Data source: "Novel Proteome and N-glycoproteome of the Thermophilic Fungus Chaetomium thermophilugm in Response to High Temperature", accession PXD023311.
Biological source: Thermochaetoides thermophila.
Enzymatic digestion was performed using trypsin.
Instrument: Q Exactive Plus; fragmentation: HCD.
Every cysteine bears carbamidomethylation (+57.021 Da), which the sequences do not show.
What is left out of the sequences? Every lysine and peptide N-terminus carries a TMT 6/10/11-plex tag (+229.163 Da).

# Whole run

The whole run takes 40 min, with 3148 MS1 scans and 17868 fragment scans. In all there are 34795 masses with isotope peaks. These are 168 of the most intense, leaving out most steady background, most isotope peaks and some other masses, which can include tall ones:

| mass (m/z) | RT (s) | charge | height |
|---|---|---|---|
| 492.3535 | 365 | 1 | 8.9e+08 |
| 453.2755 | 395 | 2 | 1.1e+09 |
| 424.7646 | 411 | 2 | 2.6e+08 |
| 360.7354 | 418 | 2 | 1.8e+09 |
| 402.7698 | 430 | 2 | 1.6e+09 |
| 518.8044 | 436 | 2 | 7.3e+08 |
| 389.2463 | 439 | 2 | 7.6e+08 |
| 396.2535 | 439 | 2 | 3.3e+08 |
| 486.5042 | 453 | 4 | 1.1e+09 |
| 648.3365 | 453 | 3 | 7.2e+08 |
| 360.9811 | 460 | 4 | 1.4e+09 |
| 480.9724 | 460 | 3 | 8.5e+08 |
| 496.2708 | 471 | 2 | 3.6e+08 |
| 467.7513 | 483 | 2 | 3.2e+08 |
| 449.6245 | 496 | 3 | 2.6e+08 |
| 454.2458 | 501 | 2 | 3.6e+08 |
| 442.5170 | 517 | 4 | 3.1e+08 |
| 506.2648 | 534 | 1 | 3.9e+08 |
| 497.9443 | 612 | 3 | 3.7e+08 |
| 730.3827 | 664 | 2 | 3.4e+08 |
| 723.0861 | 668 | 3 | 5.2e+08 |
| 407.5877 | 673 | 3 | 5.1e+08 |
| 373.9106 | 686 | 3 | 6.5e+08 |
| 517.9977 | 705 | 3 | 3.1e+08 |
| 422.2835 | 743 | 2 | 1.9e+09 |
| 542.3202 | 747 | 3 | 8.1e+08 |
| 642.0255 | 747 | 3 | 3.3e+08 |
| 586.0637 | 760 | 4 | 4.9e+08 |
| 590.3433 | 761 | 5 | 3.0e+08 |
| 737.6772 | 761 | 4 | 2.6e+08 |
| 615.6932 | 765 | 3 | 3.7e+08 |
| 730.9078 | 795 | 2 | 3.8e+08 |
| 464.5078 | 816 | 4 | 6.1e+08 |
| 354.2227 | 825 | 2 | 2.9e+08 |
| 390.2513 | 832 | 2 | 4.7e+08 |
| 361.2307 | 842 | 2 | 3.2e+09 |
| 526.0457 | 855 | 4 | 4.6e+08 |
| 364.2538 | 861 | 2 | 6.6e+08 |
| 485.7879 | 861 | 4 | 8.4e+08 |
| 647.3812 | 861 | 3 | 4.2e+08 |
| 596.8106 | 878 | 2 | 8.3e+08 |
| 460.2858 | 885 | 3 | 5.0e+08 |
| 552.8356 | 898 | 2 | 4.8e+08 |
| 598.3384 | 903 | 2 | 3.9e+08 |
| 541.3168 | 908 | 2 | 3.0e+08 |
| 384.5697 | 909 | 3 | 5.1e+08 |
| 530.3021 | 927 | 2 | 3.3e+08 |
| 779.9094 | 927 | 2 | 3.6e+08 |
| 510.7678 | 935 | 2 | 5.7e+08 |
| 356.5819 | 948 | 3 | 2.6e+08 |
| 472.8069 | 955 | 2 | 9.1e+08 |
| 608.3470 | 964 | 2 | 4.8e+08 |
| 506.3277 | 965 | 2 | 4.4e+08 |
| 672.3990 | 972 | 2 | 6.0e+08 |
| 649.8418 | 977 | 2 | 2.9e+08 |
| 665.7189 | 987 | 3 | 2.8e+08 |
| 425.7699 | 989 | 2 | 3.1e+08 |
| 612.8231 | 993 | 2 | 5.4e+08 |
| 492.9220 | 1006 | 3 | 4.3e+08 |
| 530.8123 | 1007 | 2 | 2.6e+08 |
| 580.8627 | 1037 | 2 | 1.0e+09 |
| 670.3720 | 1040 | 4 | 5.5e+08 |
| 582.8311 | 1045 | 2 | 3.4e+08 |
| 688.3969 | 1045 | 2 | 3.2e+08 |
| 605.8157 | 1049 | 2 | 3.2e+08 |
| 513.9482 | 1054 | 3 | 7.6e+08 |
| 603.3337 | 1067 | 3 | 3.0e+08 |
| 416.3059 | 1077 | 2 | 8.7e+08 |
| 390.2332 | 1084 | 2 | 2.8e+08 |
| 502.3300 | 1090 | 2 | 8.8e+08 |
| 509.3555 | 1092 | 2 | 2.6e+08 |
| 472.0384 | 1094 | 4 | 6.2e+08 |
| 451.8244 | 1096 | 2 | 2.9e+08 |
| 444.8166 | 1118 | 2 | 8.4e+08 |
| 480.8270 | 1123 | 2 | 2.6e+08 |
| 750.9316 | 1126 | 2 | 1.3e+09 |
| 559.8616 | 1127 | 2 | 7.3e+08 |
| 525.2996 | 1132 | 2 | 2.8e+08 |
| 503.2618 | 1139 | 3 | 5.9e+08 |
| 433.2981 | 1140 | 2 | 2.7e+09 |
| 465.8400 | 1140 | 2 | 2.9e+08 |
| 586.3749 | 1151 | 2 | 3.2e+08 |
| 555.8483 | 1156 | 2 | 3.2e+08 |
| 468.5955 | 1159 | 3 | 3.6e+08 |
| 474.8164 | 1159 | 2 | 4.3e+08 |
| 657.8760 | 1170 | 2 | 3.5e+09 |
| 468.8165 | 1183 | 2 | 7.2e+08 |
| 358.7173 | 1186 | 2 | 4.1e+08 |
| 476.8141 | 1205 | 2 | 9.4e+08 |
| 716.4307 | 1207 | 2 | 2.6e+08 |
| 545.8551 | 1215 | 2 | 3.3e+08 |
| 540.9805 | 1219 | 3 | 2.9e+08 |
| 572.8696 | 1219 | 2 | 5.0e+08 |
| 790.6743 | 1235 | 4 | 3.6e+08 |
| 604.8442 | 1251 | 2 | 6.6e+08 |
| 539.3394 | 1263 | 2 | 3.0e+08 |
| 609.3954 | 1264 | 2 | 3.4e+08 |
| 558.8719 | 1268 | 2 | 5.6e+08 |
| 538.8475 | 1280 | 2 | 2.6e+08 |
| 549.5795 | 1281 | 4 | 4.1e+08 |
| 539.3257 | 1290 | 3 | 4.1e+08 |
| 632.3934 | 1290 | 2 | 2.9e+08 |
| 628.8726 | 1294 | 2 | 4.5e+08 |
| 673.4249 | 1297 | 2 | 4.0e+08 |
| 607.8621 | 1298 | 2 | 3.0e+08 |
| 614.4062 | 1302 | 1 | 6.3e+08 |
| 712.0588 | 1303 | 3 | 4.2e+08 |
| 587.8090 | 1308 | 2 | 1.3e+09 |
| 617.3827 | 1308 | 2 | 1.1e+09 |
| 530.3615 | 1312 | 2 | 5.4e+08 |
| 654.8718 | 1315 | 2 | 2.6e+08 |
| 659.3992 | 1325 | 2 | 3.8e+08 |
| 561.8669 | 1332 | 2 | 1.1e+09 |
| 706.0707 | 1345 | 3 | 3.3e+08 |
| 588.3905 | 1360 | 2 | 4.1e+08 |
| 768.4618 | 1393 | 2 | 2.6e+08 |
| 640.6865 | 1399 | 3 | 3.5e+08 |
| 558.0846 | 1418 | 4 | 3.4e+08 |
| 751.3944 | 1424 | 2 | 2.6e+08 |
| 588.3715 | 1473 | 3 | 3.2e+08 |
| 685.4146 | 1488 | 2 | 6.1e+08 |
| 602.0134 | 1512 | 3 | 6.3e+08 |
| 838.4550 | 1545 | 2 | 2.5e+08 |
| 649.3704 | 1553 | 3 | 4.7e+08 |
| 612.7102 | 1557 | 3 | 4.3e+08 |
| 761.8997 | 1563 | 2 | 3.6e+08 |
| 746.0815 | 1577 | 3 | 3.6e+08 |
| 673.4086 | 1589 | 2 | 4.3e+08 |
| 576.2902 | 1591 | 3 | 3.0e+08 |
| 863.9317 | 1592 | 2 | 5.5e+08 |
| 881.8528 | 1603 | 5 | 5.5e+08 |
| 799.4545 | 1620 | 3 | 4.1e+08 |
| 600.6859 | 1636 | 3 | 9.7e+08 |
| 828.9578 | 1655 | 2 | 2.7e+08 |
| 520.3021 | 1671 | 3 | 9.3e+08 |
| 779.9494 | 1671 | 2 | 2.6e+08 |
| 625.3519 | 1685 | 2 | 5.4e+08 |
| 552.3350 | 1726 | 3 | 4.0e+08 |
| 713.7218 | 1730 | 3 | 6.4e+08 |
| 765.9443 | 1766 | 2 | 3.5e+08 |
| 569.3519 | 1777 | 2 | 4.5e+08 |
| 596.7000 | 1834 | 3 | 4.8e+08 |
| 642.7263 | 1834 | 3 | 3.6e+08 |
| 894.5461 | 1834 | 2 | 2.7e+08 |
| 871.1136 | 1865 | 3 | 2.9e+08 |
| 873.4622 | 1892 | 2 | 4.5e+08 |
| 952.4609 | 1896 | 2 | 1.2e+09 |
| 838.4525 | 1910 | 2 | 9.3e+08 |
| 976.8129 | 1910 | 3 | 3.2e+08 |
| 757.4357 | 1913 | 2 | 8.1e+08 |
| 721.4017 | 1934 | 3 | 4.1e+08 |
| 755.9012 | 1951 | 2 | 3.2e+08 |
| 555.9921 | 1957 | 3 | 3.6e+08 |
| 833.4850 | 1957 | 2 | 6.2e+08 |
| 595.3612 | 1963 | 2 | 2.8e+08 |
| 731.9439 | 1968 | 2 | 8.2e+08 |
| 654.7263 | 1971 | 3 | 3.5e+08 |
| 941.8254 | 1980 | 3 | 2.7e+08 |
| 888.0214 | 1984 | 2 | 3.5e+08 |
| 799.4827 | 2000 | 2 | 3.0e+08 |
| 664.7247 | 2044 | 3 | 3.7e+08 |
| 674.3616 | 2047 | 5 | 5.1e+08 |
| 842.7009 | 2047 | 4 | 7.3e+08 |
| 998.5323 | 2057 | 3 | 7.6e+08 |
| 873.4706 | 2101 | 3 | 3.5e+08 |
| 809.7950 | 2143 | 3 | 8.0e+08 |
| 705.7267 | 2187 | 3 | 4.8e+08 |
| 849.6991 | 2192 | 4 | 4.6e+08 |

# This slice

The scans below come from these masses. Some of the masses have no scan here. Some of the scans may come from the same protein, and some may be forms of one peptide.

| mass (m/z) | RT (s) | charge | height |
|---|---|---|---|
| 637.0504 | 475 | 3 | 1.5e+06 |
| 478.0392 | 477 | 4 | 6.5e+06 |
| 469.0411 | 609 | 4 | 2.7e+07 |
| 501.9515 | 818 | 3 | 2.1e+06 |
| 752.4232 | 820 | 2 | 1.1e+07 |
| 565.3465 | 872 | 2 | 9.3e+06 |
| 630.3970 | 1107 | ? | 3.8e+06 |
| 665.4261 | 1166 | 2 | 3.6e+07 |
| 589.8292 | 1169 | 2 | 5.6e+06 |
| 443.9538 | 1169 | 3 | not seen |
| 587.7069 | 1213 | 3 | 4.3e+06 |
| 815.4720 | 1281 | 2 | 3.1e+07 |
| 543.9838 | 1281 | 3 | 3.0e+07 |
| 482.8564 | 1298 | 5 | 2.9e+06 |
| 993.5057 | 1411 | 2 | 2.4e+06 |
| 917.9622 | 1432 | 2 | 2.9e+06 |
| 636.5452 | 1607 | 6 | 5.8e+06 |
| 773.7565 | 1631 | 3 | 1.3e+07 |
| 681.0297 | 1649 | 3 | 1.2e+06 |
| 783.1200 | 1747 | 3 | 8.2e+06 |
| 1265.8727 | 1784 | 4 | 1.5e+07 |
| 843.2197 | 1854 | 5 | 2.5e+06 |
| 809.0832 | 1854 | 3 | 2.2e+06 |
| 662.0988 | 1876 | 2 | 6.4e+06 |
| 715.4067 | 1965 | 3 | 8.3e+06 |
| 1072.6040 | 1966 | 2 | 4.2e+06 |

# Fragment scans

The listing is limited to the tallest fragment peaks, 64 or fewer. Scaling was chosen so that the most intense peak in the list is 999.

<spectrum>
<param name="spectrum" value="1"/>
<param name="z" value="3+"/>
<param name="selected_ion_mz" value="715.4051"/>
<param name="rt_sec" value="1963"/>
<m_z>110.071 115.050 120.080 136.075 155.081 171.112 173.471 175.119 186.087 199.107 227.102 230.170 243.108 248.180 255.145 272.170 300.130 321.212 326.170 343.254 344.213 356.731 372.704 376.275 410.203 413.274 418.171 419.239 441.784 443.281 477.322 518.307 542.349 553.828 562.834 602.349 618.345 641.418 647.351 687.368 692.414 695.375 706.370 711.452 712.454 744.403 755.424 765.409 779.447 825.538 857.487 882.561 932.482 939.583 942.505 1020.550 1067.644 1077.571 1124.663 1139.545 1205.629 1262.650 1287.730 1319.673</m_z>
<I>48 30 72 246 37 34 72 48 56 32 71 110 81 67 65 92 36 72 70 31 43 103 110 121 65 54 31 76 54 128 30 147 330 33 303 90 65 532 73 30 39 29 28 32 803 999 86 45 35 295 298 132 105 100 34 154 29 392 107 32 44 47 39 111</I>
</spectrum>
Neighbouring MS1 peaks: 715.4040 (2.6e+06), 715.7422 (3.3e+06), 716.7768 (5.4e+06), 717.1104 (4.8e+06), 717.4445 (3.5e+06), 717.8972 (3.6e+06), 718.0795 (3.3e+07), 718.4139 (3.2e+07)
Ion assignments:
ion	m/z
y(1) +R	175.119
y(2) +P	272.170
y(3) +F	419.239
y(4) +V	518.307
y(5) +E	647.351
y(6) +P	744.403
y(6)^2	372.704
y(7) +L	857.487
y(8) +Y	1020.550
y(9) +G	1077.571
y(10) +Q	1205.629
y(11) +G	1262.650
y(12) +G	1319.673
b(1) +N	344.213
b(2) +V	443.281
b(3) +V	542.349
b(4) +V	641.418
b(5) +A	712.454
b(6) +L	825.538
b(7) +G	882.561
b(8) +G	939.583
b(9) +Q	1067.644
b(10) +G	1124.663
b(11) +Y	1287.730
y(2)-NH3	255.145
internal GG	115.050
internal VA	171.112
internal GQ	186.087
internal PE-CO	199.107
internal PE	227.102
internal GGQ	243.108
internal GGQG	300.130
internal PEV	326.170
imm(F)	120.080
imm(Y)	136.075
whole tag	230.170
Proposed sequence: NVVVALGGQGYLPEVFPR
Chance of being right: 0.99
Protein: L-ornithine N(5)-monooxygenase [NAD(P)H] (CTHT_0021170, G0S8B7, Chaetomium thermophilum)

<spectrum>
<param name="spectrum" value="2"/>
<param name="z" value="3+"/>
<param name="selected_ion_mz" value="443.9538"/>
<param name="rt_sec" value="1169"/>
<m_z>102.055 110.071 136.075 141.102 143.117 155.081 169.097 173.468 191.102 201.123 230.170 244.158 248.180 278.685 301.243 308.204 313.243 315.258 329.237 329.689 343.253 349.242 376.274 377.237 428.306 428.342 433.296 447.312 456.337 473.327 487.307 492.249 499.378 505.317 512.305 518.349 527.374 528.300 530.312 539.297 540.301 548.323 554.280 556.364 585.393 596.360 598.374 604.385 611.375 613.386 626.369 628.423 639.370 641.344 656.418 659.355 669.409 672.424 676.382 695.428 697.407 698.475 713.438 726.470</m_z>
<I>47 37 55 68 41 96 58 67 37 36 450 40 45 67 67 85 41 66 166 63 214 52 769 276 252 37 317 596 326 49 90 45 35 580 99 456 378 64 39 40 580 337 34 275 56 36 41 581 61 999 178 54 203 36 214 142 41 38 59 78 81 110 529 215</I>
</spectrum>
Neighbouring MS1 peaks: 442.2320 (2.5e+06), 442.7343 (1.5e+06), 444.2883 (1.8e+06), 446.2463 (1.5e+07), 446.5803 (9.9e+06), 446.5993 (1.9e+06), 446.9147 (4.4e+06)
Ion assignments:
ion	m/z
y(1) +K	376.274
y(2) +E	505.317
y(3) +V	604.385
b(1) +V	329.237
b(2) +V	428.306
b(3) +Q	556.364
b(4) +G	613.386
b(5) +I	726.470
y(2)-H2O	487.307
y(2)-H2O^2	244.158
b(4)-NH3	596.360
a(1)	301.243
a(4)	585.393
a(5)	698.475
imm(E)	102.055
whole tag	230.170
Proposed sequence: VVQGIVEK
Chance of being right: 0.99
Protein: thioredoxin-dependent peroxiredoxin (CTHT_0063520, G0SEF1, Chaetomium thermophilum)
Probable co-eluting peptide: LLAEGPAAK (3+, m/z 443.28): y(2) 447.312, b(2) 456.337, y(3) 518.349, b(3) 527.374, b(4) 656.418, y(5) 672.424, b(5) 713.438

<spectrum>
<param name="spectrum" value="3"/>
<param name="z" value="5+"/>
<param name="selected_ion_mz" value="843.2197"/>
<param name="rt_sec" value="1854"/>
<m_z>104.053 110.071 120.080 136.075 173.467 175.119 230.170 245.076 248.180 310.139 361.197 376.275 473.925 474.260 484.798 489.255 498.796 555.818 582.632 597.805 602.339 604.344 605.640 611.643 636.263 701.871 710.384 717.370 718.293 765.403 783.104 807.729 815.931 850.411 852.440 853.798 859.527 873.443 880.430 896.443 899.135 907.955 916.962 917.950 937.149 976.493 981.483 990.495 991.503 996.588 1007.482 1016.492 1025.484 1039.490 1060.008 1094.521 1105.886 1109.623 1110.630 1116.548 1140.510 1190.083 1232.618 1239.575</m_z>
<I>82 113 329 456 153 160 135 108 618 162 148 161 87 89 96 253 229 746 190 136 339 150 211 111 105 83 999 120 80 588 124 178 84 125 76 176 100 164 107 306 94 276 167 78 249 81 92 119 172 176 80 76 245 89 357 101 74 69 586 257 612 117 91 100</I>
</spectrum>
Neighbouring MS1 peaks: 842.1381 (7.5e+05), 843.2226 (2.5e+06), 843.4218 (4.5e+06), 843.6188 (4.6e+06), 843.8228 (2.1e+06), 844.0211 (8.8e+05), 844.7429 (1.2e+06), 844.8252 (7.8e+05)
Ion assignments: no assignments
Proposed sequence: no reliable match

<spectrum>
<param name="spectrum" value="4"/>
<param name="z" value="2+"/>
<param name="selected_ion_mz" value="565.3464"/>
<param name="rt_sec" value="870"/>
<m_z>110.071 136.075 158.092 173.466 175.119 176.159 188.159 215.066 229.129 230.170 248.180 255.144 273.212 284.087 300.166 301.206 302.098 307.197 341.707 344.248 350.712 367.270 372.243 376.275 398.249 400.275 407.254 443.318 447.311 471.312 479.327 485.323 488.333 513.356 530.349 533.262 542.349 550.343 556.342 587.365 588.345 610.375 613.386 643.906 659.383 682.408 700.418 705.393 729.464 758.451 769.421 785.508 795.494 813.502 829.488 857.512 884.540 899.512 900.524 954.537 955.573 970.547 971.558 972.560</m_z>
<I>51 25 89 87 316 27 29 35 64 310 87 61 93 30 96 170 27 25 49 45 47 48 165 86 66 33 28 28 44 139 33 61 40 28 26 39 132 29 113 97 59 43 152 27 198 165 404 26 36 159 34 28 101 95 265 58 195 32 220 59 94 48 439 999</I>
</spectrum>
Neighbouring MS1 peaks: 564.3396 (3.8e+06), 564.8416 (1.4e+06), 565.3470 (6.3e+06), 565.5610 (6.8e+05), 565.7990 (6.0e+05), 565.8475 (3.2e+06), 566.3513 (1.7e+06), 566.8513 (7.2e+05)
Ion assignments:
ion	m/z
y(1) +R	175.119
y(6)	588.345
y(7) +A	659.383
y(8) +V	758.451
y(9) +A	829.488
b(1) +A	301.206
b(2) +A	372.243
b(3) +V	471.312
b(4) +A	542.349
b(5) +A	613.386
b(6) +S	700.418
b(7) +I	813.502
b(8) +A	884.540
b(9) +A	955.573
y(1)-NH3	158.092
y(2)-NH3	229.129
y(3)-NH3	300.166
b(6)-H2O	682.408
b(7)-H2O	795.494
a(1)	273.212
a(2)	344.248
a(3)	443.318
a(7)	785.508
p-H2O^2	556.342
whole tag	230.170
Proposed sequence: AAVAASIAAR
Chance of being right: 0.99
Protein: Uncharacterized protein (CTHT_0025280, G0S5X6, Chaetomium thermophilum)

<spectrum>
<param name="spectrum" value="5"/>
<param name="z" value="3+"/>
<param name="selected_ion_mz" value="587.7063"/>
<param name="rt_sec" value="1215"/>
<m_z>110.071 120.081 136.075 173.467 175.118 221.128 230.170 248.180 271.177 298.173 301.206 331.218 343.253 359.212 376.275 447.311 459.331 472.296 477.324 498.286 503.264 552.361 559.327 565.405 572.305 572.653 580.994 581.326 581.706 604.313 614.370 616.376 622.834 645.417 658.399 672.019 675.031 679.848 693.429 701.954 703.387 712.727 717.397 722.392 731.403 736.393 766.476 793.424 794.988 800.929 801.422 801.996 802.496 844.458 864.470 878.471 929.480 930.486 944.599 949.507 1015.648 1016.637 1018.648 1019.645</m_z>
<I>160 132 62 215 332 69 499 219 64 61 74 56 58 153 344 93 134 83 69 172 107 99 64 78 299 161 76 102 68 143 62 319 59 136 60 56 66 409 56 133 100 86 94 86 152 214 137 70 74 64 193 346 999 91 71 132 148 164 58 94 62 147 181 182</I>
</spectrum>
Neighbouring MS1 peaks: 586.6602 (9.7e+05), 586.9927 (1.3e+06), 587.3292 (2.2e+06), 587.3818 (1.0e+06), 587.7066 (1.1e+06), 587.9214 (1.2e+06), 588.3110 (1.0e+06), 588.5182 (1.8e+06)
Ion assignments:
ion	m/z
y(1) +K	376.275
y(4)^2 +ALK	459.331
y(6)^2 +GE	552.361
y(8)^2 +SV	645.417
y(9)^2 +I	701.954
b(1) +E	359.212
b(2) +I	472.296
b(3) +S	559.327
b(4) +V	658.399
b(6) +GE	844.458
b(9)^2 +ALK	693.429
a(1)	331.218
p-H2O^3	581.706
whole tag	230.170
Proposed sequence: EISVGEALKK
Chance of being right: 0.99
Protein: Uncharacterized protein (CTHT_0007400, G0RYP3, Chaetomium thermophilum)
Probable co-eluting peptide: ERPPTAFDSAGLLR (3+, m/z 586.99): y(1) 175.118, y(6) 616.376, y(7) 731.403, y(8) 878.471, y(9) 949.507

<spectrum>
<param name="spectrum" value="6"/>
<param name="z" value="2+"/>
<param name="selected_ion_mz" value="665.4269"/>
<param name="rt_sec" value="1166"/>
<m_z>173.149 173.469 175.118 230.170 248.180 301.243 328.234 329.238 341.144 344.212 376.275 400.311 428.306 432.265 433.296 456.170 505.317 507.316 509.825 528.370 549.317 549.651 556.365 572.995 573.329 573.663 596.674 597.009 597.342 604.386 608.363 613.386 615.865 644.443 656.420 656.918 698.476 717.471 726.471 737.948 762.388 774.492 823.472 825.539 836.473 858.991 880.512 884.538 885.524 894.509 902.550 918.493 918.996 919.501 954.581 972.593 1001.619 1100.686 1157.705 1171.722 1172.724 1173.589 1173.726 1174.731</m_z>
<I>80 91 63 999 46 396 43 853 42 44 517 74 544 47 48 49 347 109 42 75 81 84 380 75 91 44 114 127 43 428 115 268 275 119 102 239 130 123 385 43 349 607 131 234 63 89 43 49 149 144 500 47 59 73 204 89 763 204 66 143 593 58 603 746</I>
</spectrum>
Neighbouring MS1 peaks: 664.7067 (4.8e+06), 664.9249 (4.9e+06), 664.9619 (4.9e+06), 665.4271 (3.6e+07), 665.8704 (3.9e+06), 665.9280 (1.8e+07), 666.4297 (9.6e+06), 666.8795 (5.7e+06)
Same neutral mass as scan 2, in a different charge state and at about the same time. The peaks in common include that scan's b(1), b(2), b(3), b(4), b(5), y(1), y(2) and y(3).
Ion assignments:
ion	m/z
y(1) +K	376.275
y(2) +E	505.317
y(3) +V	604.386
y(4) +I	717.471
y(5) +G	774.492
y(6) +Q	902.550
y(7) +V	1001.619
b(1) +V	329.238
b(2) +V	428.306
b(3) +Q	556.365
b(4) +G	613.386
b(5) +I	726.471
b(6) +V	825.539
b(7) +E	954.581
y(6)-H2O	884.538
y(6)-NH3	885.524
a(1)	301.243
a(2)	400.311
a(3)	528.370
a(5)	698.476
p-H2O^2	656.420
p-NH3^2	656.918
whole tag	230.170
Proposed sequence: VVQGIVEK
Chance of being right: 0.99
Protein: thioredoxin-dependent peroxiredoxin (CTHT_0063520, G0SEF1, Chaetomium thermophilum)

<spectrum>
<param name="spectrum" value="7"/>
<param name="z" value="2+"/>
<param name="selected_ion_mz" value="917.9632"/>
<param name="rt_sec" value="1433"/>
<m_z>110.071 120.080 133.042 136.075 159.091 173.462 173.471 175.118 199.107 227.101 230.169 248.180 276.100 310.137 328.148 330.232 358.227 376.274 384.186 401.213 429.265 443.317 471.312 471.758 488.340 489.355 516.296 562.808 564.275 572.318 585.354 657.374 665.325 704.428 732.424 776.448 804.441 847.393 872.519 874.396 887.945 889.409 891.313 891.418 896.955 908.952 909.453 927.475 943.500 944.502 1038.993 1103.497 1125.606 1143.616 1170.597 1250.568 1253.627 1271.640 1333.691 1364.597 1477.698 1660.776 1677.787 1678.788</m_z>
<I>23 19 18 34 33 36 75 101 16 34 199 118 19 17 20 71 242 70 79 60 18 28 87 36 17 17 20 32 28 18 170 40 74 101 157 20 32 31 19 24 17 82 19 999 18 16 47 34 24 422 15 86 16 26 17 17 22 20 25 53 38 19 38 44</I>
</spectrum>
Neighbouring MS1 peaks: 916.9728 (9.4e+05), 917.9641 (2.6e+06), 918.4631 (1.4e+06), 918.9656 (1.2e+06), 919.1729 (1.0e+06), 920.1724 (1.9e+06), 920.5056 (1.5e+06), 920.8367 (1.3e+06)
Ion assignments:
ion	m/z
y(1) +R	175.118
y(3) +PE	401.213
y(4) +Y	564.275
y(5) +T	665.325
y(7) +PE	891.418
y(9) +PD	1103.497
y(10) +F	1250.568
y(11) +N	1364.597
y(12) +I	1477.698
b(1) +Q	358.227
b(2) +I	471.312
b(3) +N	585.354
b(4) +F	732.424
b(6) +PD	944.502
b(8) +PE	1170.597
b(9) +T	1271.640
y(3)-NH3	384.186
y(7)-NH3	874.396
b(6)-NH3	927.475
b(9)-H2O	1253.627
a(1)	330.232
a(2)	443.317
a(4)	704.428
p-H2O^2	908.952
p-NH3^2	909.453
internal PE-CO	199.107
internal PE	227.101
internal PDP	310.137
internal PET	328.148
imm(F)	120.080
imm(Y)	136.075
whole tag	230.169
Proposed sequence: QINFPDPETYPER
Chance of being right: 0.99
Protein: Hedgehog receptor-like protein (CTHT_0043300, G0SAS3, Chaetomium thermophilum)

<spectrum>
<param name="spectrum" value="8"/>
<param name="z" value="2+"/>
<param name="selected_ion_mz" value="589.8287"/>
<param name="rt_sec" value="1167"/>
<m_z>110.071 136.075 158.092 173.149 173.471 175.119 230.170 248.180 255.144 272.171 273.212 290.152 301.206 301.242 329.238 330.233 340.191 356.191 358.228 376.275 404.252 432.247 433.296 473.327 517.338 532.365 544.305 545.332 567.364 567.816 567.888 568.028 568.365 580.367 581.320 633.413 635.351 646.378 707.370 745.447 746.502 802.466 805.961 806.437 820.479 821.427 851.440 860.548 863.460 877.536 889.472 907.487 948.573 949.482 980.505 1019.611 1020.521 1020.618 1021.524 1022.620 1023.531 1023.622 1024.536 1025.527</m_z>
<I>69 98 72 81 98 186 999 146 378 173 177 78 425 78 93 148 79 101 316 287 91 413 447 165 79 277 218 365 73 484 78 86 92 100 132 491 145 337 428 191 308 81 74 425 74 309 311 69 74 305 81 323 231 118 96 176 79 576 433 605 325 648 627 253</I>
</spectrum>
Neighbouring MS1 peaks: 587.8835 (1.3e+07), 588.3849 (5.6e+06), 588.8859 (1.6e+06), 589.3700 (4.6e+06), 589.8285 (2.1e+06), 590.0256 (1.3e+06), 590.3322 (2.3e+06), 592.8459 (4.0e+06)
Ion assignments:
ion	m/z
y(1) +R	175.119
y(2) +P	272.171
y(5) +YVT	635.351
y(6) +W	821.427
b(1) +Q	358.228
b(2) +W	544.305
b(3) +Y	707.370
b(4) +V	806.437
b(5) +T	907.487
y(1)-NH3	158.092
y(2)-NH3	255.144
y(3)-NH3	356.191
b(5)-H2O	889.472
a(1)	330.233
p-NH3^2	581.320
imm(Y)	136.075
whole tag	230.170
Proposed sequence: QWYVTPR
Chance of being right: 0.99
Protein: Phosphoribosylformylglycinamidine synthase (CTHT_0031290, G0S4K1, Chaetomium thermophilum)
Probable co-eluting peptide: AMLTVGK (2+, m/z 589.37): y(1) 376.275, b(2) 432.247, y(2) 433.296, y(3) 532.365, b(3) 545.332, y(4) 633.413, b(4) 646.378, b(5) 745.447, b(6) 802.466, y(6) 877.536

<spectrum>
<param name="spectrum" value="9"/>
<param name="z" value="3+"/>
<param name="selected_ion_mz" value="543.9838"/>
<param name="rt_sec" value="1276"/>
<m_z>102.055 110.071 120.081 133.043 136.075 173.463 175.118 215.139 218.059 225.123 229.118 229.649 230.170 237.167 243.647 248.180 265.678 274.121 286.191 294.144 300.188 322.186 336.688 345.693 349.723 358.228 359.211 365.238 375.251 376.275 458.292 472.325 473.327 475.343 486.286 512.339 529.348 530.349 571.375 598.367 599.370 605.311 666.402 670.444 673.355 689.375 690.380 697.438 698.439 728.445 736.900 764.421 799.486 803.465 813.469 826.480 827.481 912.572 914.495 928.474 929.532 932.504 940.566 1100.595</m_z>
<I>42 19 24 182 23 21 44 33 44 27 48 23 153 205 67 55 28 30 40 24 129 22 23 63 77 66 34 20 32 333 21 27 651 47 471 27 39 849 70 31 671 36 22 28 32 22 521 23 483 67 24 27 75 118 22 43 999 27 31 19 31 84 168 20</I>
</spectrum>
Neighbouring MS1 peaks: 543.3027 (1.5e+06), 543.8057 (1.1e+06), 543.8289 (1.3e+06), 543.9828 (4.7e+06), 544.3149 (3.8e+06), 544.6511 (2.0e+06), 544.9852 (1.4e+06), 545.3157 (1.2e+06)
Ion assignments:
ion	m/z
y(1) +K	376.275
y(2) +P	473.327
y(2)^2	237.167
y(3) +G	530.349
y(3)^2	265.678
y(4) +C	690.380
y(4)^2	345.693
y(5) +L	803.465
y(6) +E	932.504
b(1) +Q	358.228
b(2) +Q	486.286
b(3) +L	599.370
b(4) +V	698.439
b(5) +E	827.481
b(6) +L	940.566
b(7) +C	1100.595
y(3)-H2O	512.339
y(4)-NH3	673.355
y(6)-H2O	914.495
a(2)	458.292
a(3)	571.375
a(4)	670.444
a(5)	799.486
a(6)	912.572
internal CG	218.059
internal VE	229.118
internal LC	274.121
imm(E)	102.055
imm(C(cam))	133.043
whole tag	230.170
Proposed sequence: QQLVELCGPK
Chance of being right: 0.99
Protein: Hedgehog receptor-like protein (CTHT_0043300, G0SAS3, Chaetomium thermophilum)

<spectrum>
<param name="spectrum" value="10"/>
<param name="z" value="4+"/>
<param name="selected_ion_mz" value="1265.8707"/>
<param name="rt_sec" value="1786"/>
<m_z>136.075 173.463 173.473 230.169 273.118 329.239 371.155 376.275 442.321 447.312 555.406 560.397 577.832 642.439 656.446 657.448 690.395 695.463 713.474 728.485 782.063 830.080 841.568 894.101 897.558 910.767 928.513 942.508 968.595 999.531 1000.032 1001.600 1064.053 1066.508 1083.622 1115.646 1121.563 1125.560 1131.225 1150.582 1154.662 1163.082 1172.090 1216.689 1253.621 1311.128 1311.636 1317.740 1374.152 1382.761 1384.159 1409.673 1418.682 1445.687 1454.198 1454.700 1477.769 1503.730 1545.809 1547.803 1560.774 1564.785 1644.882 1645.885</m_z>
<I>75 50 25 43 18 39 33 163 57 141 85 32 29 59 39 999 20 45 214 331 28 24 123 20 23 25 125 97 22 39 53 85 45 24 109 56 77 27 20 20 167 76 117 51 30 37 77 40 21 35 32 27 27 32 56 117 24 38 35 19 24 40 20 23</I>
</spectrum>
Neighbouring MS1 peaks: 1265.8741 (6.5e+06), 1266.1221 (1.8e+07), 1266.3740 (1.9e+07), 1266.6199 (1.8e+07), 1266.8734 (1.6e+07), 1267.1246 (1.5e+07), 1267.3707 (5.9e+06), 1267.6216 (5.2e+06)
Ion assignments: no assignments
Proposed sequence: no peptide assigned

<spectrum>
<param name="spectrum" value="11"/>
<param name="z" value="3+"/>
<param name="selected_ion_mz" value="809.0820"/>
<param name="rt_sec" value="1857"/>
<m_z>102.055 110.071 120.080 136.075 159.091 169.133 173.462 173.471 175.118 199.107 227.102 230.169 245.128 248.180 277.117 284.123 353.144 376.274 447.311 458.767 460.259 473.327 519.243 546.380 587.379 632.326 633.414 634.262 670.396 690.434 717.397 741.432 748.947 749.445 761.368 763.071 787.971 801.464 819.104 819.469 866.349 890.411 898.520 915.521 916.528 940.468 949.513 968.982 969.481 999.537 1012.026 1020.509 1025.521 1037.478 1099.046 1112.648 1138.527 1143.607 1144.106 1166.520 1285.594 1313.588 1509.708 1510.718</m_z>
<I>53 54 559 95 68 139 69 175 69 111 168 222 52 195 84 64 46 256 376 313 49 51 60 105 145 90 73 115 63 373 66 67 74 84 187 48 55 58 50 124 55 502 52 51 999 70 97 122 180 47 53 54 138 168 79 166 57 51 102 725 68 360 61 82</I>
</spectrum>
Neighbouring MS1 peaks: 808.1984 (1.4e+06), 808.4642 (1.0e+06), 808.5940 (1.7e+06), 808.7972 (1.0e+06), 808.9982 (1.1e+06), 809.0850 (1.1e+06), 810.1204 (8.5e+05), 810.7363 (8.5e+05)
Ion assignments:
ion	m/z
y(1) +K	376.274
y(2) +A	447.311
y(3) +V	546.380
y(4) +S	633.414
y(5) +G	690.434
y(6) +E	819.469
y(7) +P	916.528
y(7)^2	458.767
y(9) +PV	1112.648
b(2) +EC	519.243
b(3) +L	632.326
b(4) +E	761.368
b(5) +E	890.411
b(6) +F	1037.478
b(7) +E	1166.520
b(8) +F	1313.588
b(10) +PV	1509.708
y(6)-H2O	801.464
y(7)-H2O	898.520
a(7)	1138.527
a(8)	1285.594
internal PE-CO	199.107
internal PE	227.102
internal FP	245.128
internal EF	277.117
internal PEG	284.123
imm(E)	102.055
imm(F)	120.080
whole tag	230.169
b(10) isotope	1510.718
Proposed sequence: ECLEEFEFPVPEGSVAK
Chance of being right: 0.99
Protein: Uncharacterized protein (CTHT_0007400, G0RYP3, Chaetomium thermophilum)

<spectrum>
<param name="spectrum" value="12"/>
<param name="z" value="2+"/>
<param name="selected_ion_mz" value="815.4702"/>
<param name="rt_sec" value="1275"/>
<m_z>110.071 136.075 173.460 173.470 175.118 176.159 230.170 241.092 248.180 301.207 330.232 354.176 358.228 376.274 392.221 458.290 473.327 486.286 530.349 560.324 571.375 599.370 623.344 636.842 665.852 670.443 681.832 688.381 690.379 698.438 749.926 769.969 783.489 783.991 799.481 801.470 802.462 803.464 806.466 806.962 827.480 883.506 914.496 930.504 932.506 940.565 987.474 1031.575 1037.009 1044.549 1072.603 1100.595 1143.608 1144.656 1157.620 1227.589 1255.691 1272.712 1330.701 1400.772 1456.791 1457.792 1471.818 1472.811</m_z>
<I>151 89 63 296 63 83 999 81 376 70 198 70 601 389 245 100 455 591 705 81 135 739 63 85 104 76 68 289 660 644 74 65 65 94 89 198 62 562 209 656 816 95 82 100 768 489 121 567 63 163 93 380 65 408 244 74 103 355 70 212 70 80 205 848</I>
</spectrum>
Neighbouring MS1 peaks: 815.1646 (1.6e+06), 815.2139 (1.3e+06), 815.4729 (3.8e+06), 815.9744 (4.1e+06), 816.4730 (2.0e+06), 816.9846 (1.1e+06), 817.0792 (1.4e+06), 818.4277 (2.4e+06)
The same neutral mass as scan 9, in a different charge state and at about the same time. The peaks in common include that scan's b(6), b(7), y(1), y(2), y(3), y(4), y(5) and y(6).
Ion assignments:
ion	m/z
y(1) +K	376.274
y(2) +P	473.327
y(3) +G	530.349
y(4) +C	690.379
y(5) +L	803.464
y(6) +E	932.506
y(7) +V	1031.575
y(8) +L	1144.656
y(9) +Q	1272.712
b(1) +Q	358.228
b(2) +Q	486.286
b(3) +L	599.370
b(4) +V	698.438
b(5) +E	827.480
b(6) +L	940.565
b(7) +C	1100.595
b(8) +G	1157.620
y(6)-H2O	914.496
y(9)-NH3	1255.691
a(1)	330.232
a(2)	458.290
a(3)	571.375
a(4)	670.443
a(5)	799.481
a(7)	1072.603
p-H2O^2	806.466
p-NH3^2	806.962
whole tag	230.170
Proposed sequence: QQLVELCGPK
Chance of being right: 0.99
Protein: Hedgehog receptor-like protein (CTHT_0043300, G0SAS3, Chaetomium thermophilum)

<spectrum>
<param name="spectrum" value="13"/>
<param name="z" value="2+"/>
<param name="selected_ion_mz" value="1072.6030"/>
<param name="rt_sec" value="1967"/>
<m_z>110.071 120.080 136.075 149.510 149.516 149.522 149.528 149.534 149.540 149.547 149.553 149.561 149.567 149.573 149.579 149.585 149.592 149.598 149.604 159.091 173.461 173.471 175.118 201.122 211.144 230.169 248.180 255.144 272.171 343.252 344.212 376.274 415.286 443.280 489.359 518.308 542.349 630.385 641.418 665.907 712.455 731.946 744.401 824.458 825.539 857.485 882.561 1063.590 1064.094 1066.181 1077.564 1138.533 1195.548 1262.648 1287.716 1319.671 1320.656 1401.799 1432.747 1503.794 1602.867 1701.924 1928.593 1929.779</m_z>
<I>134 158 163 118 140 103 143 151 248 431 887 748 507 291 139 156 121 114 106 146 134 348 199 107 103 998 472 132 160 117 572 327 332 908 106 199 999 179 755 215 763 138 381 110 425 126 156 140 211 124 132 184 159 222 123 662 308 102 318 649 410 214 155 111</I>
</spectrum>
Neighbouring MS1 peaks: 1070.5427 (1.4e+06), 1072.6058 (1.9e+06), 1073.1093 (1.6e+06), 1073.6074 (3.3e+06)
The same neutral mass as scan 1, in a different charge state and at about the same time. Recurring here: that scan's y(1), y(2), y(4), y(6), y(7), y(9), y(11) and y(12).
Ion assignments:
ion	m/z
y(1) +R	175.118
y(2) +P	272.171
y(4) +VF	518.308
y(6) +PE	744.401
y(7) +L	857.485
y(9) +GY	1077.564
y(11) +GQ	1262.648
y(12) +G	1319.671
y(13) +L	1432.747
y(14) +A	1503.794
y(15) +V	1602.867
y(16) +V	1701.924
b(1) +N	344.212
b(2) +V	443.280
b(3) +V	542.349
b(4) +V	641.418
b(5) +A	712.455
b(6) +L	825.539
b(7) +G	882.561
b(11)	1287.716
y(2)-NH3	255.144
a(2)	415.286
p-H2O^2	1063.590
p-NH3^2	1064.094
internal LP	211.144
imm(F)	120.080
imm(Y)	136.075
whole tag	230.169
Proposed sequence: NVVVALGGQGYLPEVFPR
Chance of being right: 0.99
Protein: L-ornithine N(5)-monooxygenase [NAD(P)H] (CTHT_0021170, G0S8B7, Chaetomium thermophilum)

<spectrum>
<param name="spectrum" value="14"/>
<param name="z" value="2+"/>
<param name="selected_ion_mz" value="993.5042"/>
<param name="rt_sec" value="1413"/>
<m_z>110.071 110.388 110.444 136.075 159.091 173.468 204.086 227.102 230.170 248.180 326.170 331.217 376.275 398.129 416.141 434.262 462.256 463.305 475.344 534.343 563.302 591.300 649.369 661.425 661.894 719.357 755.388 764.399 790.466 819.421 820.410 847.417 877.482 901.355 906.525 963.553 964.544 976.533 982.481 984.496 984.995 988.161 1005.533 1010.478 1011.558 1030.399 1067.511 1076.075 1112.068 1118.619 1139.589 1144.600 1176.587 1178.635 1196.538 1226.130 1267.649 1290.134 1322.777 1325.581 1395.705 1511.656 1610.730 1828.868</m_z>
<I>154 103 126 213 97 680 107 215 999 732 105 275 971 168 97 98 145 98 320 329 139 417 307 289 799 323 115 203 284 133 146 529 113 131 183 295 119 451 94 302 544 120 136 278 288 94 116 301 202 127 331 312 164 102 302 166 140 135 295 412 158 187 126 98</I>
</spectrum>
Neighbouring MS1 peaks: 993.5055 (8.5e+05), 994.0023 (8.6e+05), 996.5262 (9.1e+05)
Ion assignments:
ion	m/z
y(1) +K	376.275
y(2) +V	475.344
y(3) +W	661.425
y(4) +E	790.466
y(6) +GE	976.533
y(7) +Y	1139.589
y(8) +Q	1267.649
y(9) +Q	1395.705
b(1) +T	331.217
b(2) +M	462.256
b(3) +E	591.300
b(4) +Q	719.357
b(5) +Q	847.417
b(6) +Y	1010.478
b(7) +G	1067.511
b(8) +E	1196.538
b(9) +E	1325.581
b(10) +W	1511.656
b(11) +V	1610.730
a(2)	434.262
a(3)	563.302
a(5)	819.421
a(6)	982.481
p-H2O^2	984.496
p-NH3^2	984.995
imm(Y)	136.075
imm(W)	159.091
whole tag	230.170
Proposed sequence: TMEQQYGEEWVK
Chance of being right: 0.99
Protein: Putative actin-related protein (CTHT_0023770, G0S519, Chaetomium thermophilum)

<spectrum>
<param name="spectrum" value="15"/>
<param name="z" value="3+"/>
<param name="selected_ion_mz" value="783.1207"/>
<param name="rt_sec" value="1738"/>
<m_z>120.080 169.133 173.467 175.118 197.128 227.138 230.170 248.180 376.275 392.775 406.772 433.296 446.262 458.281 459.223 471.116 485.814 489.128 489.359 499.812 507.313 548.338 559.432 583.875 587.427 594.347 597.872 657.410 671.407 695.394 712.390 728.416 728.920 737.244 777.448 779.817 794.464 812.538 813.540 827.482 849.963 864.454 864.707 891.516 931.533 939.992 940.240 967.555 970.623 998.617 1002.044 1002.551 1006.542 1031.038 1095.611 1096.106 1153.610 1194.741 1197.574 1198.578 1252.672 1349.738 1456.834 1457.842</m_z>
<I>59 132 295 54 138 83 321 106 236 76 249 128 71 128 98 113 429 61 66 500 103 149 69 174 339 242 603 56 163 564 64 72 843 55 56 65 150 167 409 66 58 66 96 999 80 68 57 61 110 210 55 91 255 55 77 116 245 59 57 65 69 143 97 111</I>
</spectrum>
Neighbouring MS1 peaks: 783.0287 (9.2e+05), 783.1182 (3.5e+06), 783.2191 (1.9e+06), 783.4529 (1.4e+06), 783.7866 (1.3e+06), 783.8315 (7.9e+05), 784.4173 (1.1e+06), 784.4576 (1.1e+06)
Ion assignments:
ion	m/z
y(1) +K	376.275
y(2) +M	507.313
y(3) +S	594.347
y(4) +T	695.394
y(5) +V	794.464
y(6) +P	891.516
y(6)^2	446.262
y(7) +D	1006.542
y(8) +F	1153.610
y(9) +V	1252.672
y(10) +P	1349.738
b(1) +K	587.427
b(3) +PQ	812.538
b(3)^2	406.772
b(4) +W	998.617
b(4)^2	499.812
b(5)^2 +P	548.338
b(6) +V	1194.741
b(6)^2	597.872
b(7)^2 +F	671.407
b(8) +D	1456.834
b(8)^2	728.920
b(9)^2 +P	777.448
a(1)	559.432
a(4)	970.623
internal PV-CO	169.133
internal PV	197.128
internal PVFD	459.223
imm(F)	120.080
whole tag	230.170
b(8) isotope	1457.842
Proposed sequence: KPQWPVFDPVTSMK
Chance of being right: 0.99
Protein: Phosphoribosylformylglycinamidine synthase (CTHT_0031290, G0S4K1, Chaetomium thermophilum)

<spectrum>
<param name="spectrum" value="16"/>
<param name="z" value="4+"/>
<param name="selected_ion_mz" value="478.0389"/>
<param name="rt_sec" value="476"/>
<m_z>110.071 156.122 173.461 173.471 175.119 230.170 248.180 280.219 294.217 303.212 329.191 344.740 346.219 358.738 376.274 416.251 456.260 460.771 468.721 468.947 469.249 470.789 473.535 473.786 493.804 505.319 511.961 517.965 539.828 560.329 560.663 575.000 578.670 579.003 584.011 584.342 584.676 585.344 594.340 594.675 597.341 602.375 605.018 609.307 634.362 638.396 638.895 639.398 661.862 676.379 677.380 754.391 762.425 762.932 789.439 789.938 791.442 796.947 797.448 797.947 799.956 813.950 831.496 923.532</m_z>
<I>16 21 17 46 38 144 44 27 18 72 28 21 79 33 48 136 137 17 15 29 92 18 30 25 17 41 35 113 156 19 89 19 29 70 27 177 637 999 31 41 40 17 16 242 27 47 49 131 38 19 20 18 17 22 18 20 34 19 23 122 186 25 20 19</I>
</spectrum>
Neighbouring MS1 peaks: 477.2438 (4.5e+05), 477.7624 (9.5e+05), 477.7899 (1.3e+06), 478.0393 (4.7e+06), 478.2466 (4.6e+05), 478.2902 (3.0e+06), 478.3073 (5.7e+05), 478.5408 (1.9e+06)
Ion assignments:
ion	m/z
y(1) +K	376.274
y(2) +E	505.319
y(3) +E	634.362
y(5)^2 +SK	539.828
y(6)^2 +D	597.341
y(7)^2 +E	661.862
b(1)^2 +K	294.217
b(2)^2 +E	358.738
b(3) +D	831.496
b(3)^2	416.251
b(5)^2 +SK	638.396
b(6)^3 +E	468.947
b(7)^3 +E	511.961
p-H2O^4	473.535
p-NH3^4	473.786
whole tag	230.170
b(5)^2 isotope	638.895
Proposed sequence: KEDSKEEK
Chance of being right: 0.90
Protein: thioredoxin-dependent peroxiredoxin (CTHT_0063520, G0SEF1, Chaetomium thermophilum)

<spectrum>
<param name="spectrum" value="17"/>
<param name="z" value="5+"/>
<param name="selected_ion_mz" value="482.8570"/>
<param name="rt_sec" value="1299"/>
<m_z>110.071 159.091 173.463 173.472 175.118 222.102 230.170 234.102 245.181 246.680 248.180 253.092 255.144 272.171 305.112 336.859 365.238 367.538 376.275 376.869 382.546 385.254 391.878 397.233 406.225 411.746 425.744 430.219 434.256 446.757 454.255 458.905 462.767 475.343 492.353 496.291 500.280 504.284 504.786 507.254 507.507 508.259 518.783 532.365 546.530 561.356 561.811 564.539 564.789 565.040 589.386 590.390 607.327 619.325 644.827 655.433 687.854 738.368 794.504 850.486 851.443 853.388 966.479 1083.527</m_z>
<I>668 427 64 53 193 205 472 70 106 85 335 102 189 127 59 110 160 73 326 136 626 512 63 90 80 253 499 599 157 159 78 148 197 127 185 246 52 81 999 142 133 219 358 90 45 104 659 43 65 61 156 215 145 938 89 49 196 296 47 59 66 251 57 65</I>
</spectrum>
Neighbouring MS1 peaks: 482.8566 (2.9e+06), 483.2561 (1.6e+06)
Ion assignments: no assignments
Proposed sequence: no confident match

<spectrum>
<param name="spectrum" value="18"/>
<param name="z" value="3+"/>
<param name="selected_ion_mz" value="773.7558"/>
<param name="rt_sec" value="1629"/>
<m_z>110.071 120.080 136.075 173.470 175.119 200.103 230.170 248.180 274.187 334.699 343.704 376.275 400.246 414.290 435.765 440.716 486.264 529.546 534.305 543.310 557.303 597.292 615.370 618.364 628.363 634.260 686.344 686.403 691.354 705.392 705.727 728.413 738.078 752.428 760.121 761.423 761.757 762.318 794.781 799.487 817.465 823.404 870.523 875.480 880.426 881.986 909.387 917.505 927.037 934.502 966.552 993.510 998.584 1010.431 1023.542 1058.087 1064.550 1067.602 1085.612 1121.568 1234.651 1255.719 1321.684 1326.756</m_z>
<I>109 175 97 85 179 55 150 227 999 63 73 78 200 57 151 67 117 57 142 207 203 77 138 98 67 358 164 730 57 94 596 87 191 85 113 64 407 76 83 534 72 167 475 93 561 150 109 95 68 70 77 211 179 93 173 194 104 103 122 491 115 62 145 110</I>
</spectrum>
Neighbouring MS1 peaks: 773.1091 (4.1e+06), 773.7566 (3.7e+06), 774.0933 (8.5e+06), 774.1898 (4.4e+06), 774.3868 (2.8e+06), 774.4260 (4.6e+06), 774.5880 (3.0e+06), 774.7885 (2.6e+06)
Ion assignments:
ion	m/z
y(1) +R	175.119
y(2) +V	274.187
y(4) +PD	486.264
y(5) +A	557.303
y(6) +E	686.344
y(7) +H	823.404
y(8) +G	880.426
y(8)^2	440.716
y(9) +I	993.510
y(10) +A	1064.550
y(11) +G	1121.568
y(12) +L	1234.651
y(13) +S	1321.684
b(2) +AL	414.290
b(5) +GGS	615.370
b(6) +A	686.403
b(7) +L	799.487
b(8) +A	870.523
b(9) +Q	998.584
b(10) +S	1085.612
b(12) +LG	1255.719
b(13) +A	1326.756
b(16)^2 +IGH	817.465
b(17)^2 +E	881.986
b(18)^2 +A	917.505
b(20)^2 +PD	1023.542
b(10)-H2O	1067.602
internal AQ	200.103
imm(H)	110.071
whole tag	230.170
Proposed sequence: ALGGSALAQSLGAIGHEAPDVR
Chance of being right: 0.99
Protein: Phosphoribosylformylglycinamidine synthase (CTHT_0031290, G0S4K1, Chaetomium thermophilum)

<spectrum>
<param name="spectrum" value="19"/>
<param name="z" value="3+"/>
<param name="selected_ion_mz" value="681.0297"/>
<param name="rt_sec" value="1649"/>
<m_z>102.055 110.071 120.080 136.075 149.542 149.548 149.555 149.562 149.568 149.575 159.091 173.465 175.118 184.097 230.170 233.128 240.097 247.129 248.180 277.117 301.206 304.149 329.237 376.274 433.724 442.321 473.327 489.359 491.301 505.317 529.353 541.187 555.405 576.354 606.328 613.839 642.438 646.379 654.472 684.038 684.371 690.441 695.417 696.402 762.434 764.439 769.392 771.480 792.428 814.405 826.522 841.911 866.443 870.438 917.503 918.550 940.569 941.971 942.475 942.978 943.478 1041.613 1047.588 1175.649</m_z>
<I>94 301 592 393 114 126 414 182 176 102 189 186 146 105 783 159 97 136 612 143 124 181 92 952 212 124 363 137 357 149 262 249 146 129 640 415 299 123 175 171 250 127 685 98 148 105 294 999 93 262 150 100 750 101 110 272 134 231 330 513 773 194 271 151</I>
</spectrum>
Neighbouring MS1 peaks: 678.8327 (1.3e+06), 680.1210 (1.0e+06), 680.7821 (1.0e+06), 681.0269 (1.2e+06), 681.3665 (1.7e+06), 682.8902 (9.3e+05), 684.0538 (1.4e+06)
Ion assignments:
ion	m/z
y(1) +K	376.274
y(2) +D	491.301
y(3) +N(+0.98)	606.328
y(4) +Y	769.392
y(5) +P	866.443
y(5)^2	433.724
b(1) +V	329.237
b(3) +VT	529.353
b(4) +I	642.438
b(5) +E	771.480
b(6) +F	918.550
b(7) +E	1047.588
b(8) +Q	1175.649
imm(E)	102.055
imm(F)	120.080
imm(Y)	136.075
whole tag	230.170
Proposed sequence: VVTIEFEQPYN(+0.98)DK
Chance of being right: 0.99
Protein: Phosphoribosylformylglycinamidine synthase (CTHT_0031290, G0S4K1, Chaetomium thermophilum)

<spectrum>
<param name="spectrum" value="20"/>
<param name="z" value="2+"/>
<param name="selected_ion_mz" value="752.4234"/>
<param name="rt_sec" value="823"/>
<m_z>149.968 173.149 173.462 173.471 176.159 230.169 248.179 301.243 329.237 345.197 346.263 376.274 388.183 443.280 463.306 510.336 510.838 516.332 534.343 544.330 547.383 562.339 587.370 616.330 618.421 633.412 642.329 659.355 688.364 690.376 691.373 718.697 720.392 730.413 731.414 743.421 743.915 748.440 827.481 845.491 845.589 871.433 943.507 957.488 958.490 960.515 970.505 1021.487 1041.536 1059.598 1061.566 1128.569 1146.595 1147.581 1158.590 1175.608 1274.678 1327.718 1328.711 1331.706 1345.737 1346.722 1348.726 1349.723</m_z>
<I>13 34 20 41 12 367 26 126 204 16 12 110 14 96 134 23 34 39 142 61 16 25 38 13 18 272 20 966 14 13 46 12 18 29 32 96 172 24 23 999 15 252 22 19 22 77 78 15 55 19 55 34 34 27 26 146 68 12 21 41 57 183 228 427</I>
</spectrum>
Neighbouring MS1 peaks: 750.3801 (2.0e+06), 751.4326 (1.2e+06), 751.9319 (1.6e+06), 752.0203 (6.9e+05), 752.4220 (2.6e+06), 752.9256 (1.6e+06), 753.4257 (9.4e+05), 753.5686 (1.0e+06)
Ion assignments:
ion	m/z
y(1) +K	376.274
y(2) +S	463.306
y(3) +A	534.343
y(4) +V	633.412
y(5) +D	748.440
y(6) +P	845.491
y(7) +D	960.515
y(8) +T	1061.566
y(9) +N	1175.608
b(1) +V	329.237
b(2) +N	443.280
b(3) +T	544.330
b(4) +D	659.355
b(6) +PD	871.433
b(7) +V	970.505
b(8) +A	1041.536
b(9) +S	1128.569
y(5)-NH3	731.414
y(6)-H2O	827.481
y(9)-NH3	1158.590
b(4)-NH3	642.329
a(1)	301.243
a(3)	516.332
p-H2O^2	743.421
p-NH3^2	743.915
whole tag	230.169
Proposed sequence: VNTDPDVASK
Chance of being right: 0.99
Protein: Thioesterase domain-containing protein (CTHT_0030310, G0S3R1, Chaetomium thermophilum)

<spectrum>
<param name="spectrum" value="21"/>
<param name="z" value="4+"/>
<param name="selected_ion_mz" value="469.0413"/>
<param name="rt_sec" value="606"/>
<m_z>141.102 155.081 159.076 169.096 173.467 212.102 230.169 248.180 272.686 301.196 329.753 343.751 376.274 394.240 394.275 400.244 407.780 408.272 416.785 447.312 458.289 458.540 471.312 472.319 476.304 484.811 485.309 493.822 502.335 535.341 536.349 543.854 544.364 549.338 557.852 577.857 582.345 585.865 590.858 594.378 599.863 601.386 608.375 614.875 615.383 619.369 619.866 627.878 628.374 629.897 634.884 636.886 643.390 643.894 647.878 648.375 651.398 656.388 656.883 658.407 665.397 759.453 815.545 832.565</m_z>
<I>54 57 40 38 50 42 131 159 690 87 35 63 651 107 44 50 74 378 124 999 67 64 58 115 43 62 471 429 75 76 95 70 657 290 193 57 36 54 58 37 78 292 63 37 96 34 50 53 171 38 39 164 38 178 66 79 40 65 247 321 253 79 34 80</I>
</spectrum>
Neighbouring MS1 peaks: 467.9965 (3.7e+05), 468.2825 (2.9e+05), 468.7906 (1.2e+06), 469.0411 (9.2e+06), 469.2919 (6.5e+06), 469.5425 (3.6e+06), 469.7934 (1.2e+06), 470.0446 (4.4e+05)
Ion assignments: no assignments
Proposed sequence: no reliable match

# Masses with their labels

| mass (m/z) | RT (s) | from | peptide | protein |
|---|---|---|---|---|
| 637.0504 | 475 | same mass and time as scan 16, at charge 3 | KEDSKEEK | thioredoxin-dependent peroxiredoxin (G0SEF1) |
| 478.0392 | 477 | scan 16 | KEDSKEEK | thioredoxin-dependent peroxiredoxin (G0SEF1) |
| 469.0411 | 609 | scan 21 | unlabelled | - |
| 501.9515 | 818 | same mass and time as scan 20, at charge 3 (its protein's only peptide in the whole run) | VNTDPDVASK | Thioesterase domain-containing protein (G0S3R1) (rests on one peptide) |
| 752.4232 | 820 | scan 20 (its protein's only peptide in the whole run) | VNTDPDVASK | Thioesterase domain-containing protein (G0S3R1) (rests on one peptide) |
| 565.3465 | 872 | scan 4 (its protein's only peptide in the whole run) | AAVAASIAAR | Uncharacterized protein (G0S5X6) (rests on one peptide) |
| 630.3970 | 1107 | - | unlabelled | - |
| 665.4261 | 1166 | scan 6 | VVQGIVEK | thioredoxin-dependent peroxiredoxin (G0SEF1) |
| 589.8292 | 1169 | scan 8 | QWYVTPR | Phosphoribosylformylglycinamidine synthase (G0S4K1) |
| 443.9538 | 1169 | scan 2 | VVQGIVEK | thioredoxin-dependent peroxiredoxin (G0SEF1) |
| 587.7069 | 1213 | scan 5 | EISVGEALKK | Uncharacterized protein (G0RYP3) |
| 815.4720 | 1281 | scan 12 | QQLVELCGPK | Hedgehog receptor-like protein (G0SAS3) |
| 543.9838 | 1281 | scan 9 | QQLVELCGPK | Hedgehog receptor-like protein (G0SAS3) |
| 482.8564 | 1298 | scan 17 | unlabelled | - |
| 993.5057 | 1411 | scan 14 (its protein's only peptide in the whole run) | TMEQQYGEEWVK | Putative actin-related protein (G0S519) (rests on one peptide) |
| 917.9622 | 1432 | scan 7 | QINFPDPETYPER | Hedgehog receptor-like protein (G0SAS3) |
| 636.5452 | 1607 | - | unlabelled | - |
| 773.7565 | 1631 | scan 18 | ALGGSALAQSLGAIGHEAPDVR | Phosphoribosylformylglycinamidine synthase (G0S4K1) |
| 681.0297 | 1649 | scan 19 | VVTIEFEQPYN(+0.98)DK | Phosphoribosylformylglycinamidine synthase (G0S4K1) |
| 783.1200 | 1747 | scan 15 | KPQWPVFDPVTSMK | Phosphoribosylformylglycinamidine synthase (G0S4K1) |
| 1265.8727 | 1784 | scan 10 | unlabelled | - |
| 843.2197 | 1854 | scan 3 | unlabelled | - |
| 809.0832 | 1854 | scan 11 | ECLEEFEFPVPEGSVAK | Uncharacterized protein (G0RYP3) |
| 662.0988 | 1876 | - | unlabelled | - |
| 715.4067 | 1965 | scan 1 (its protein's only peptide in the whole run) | NVVVALGGQGYLPEVFPR | L-ornithine N(5)-monooxygenase [NAD(P)H] (G0S8B7) (rests on one peptide) |
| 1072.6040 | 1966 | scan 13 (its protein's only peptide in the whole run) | NVVVALGGQGYLPEVFPR | L-ornithine N(5)-monooxygenase [NAD(P)H] (G0S8B7) (rests on one peptide) |

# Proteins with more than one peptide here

- Scans 2, 6 and 16: 2 peptides of thioredoxin-dependent peroxiredoxin (CTHT_0063520, G0SEF1, Chaetomium thermophilum). These scans cover residues 209-216 and 239-246 of its 287 residues.
- Scans 5 and 11: 2 peptides of Uncharacterized protein (CTHT_0007400, G0RYP3, Chaetomium thermophilum). These scans cover residues 776-792 and 1081-1090 of its 2563 residues.
- Scans 7, 9 and 12: 2 peptides of Hedgehog receptor-like protein (CTHT_0043300, G0SAS3, Chaetomium thermophilum). These scans cover residues 76-85 and 213-225 of its 1313 residues.
- Scans 8, 15, 18 and 19: 4 peptides of Phosphoribosylformylglycinamidine synthase (CTHT_0031290, G0S4K1, Chaetomium thermophilum). These scans cover residues 78-84, 114-126, 635-648 and 878-899 of its 1355 residues.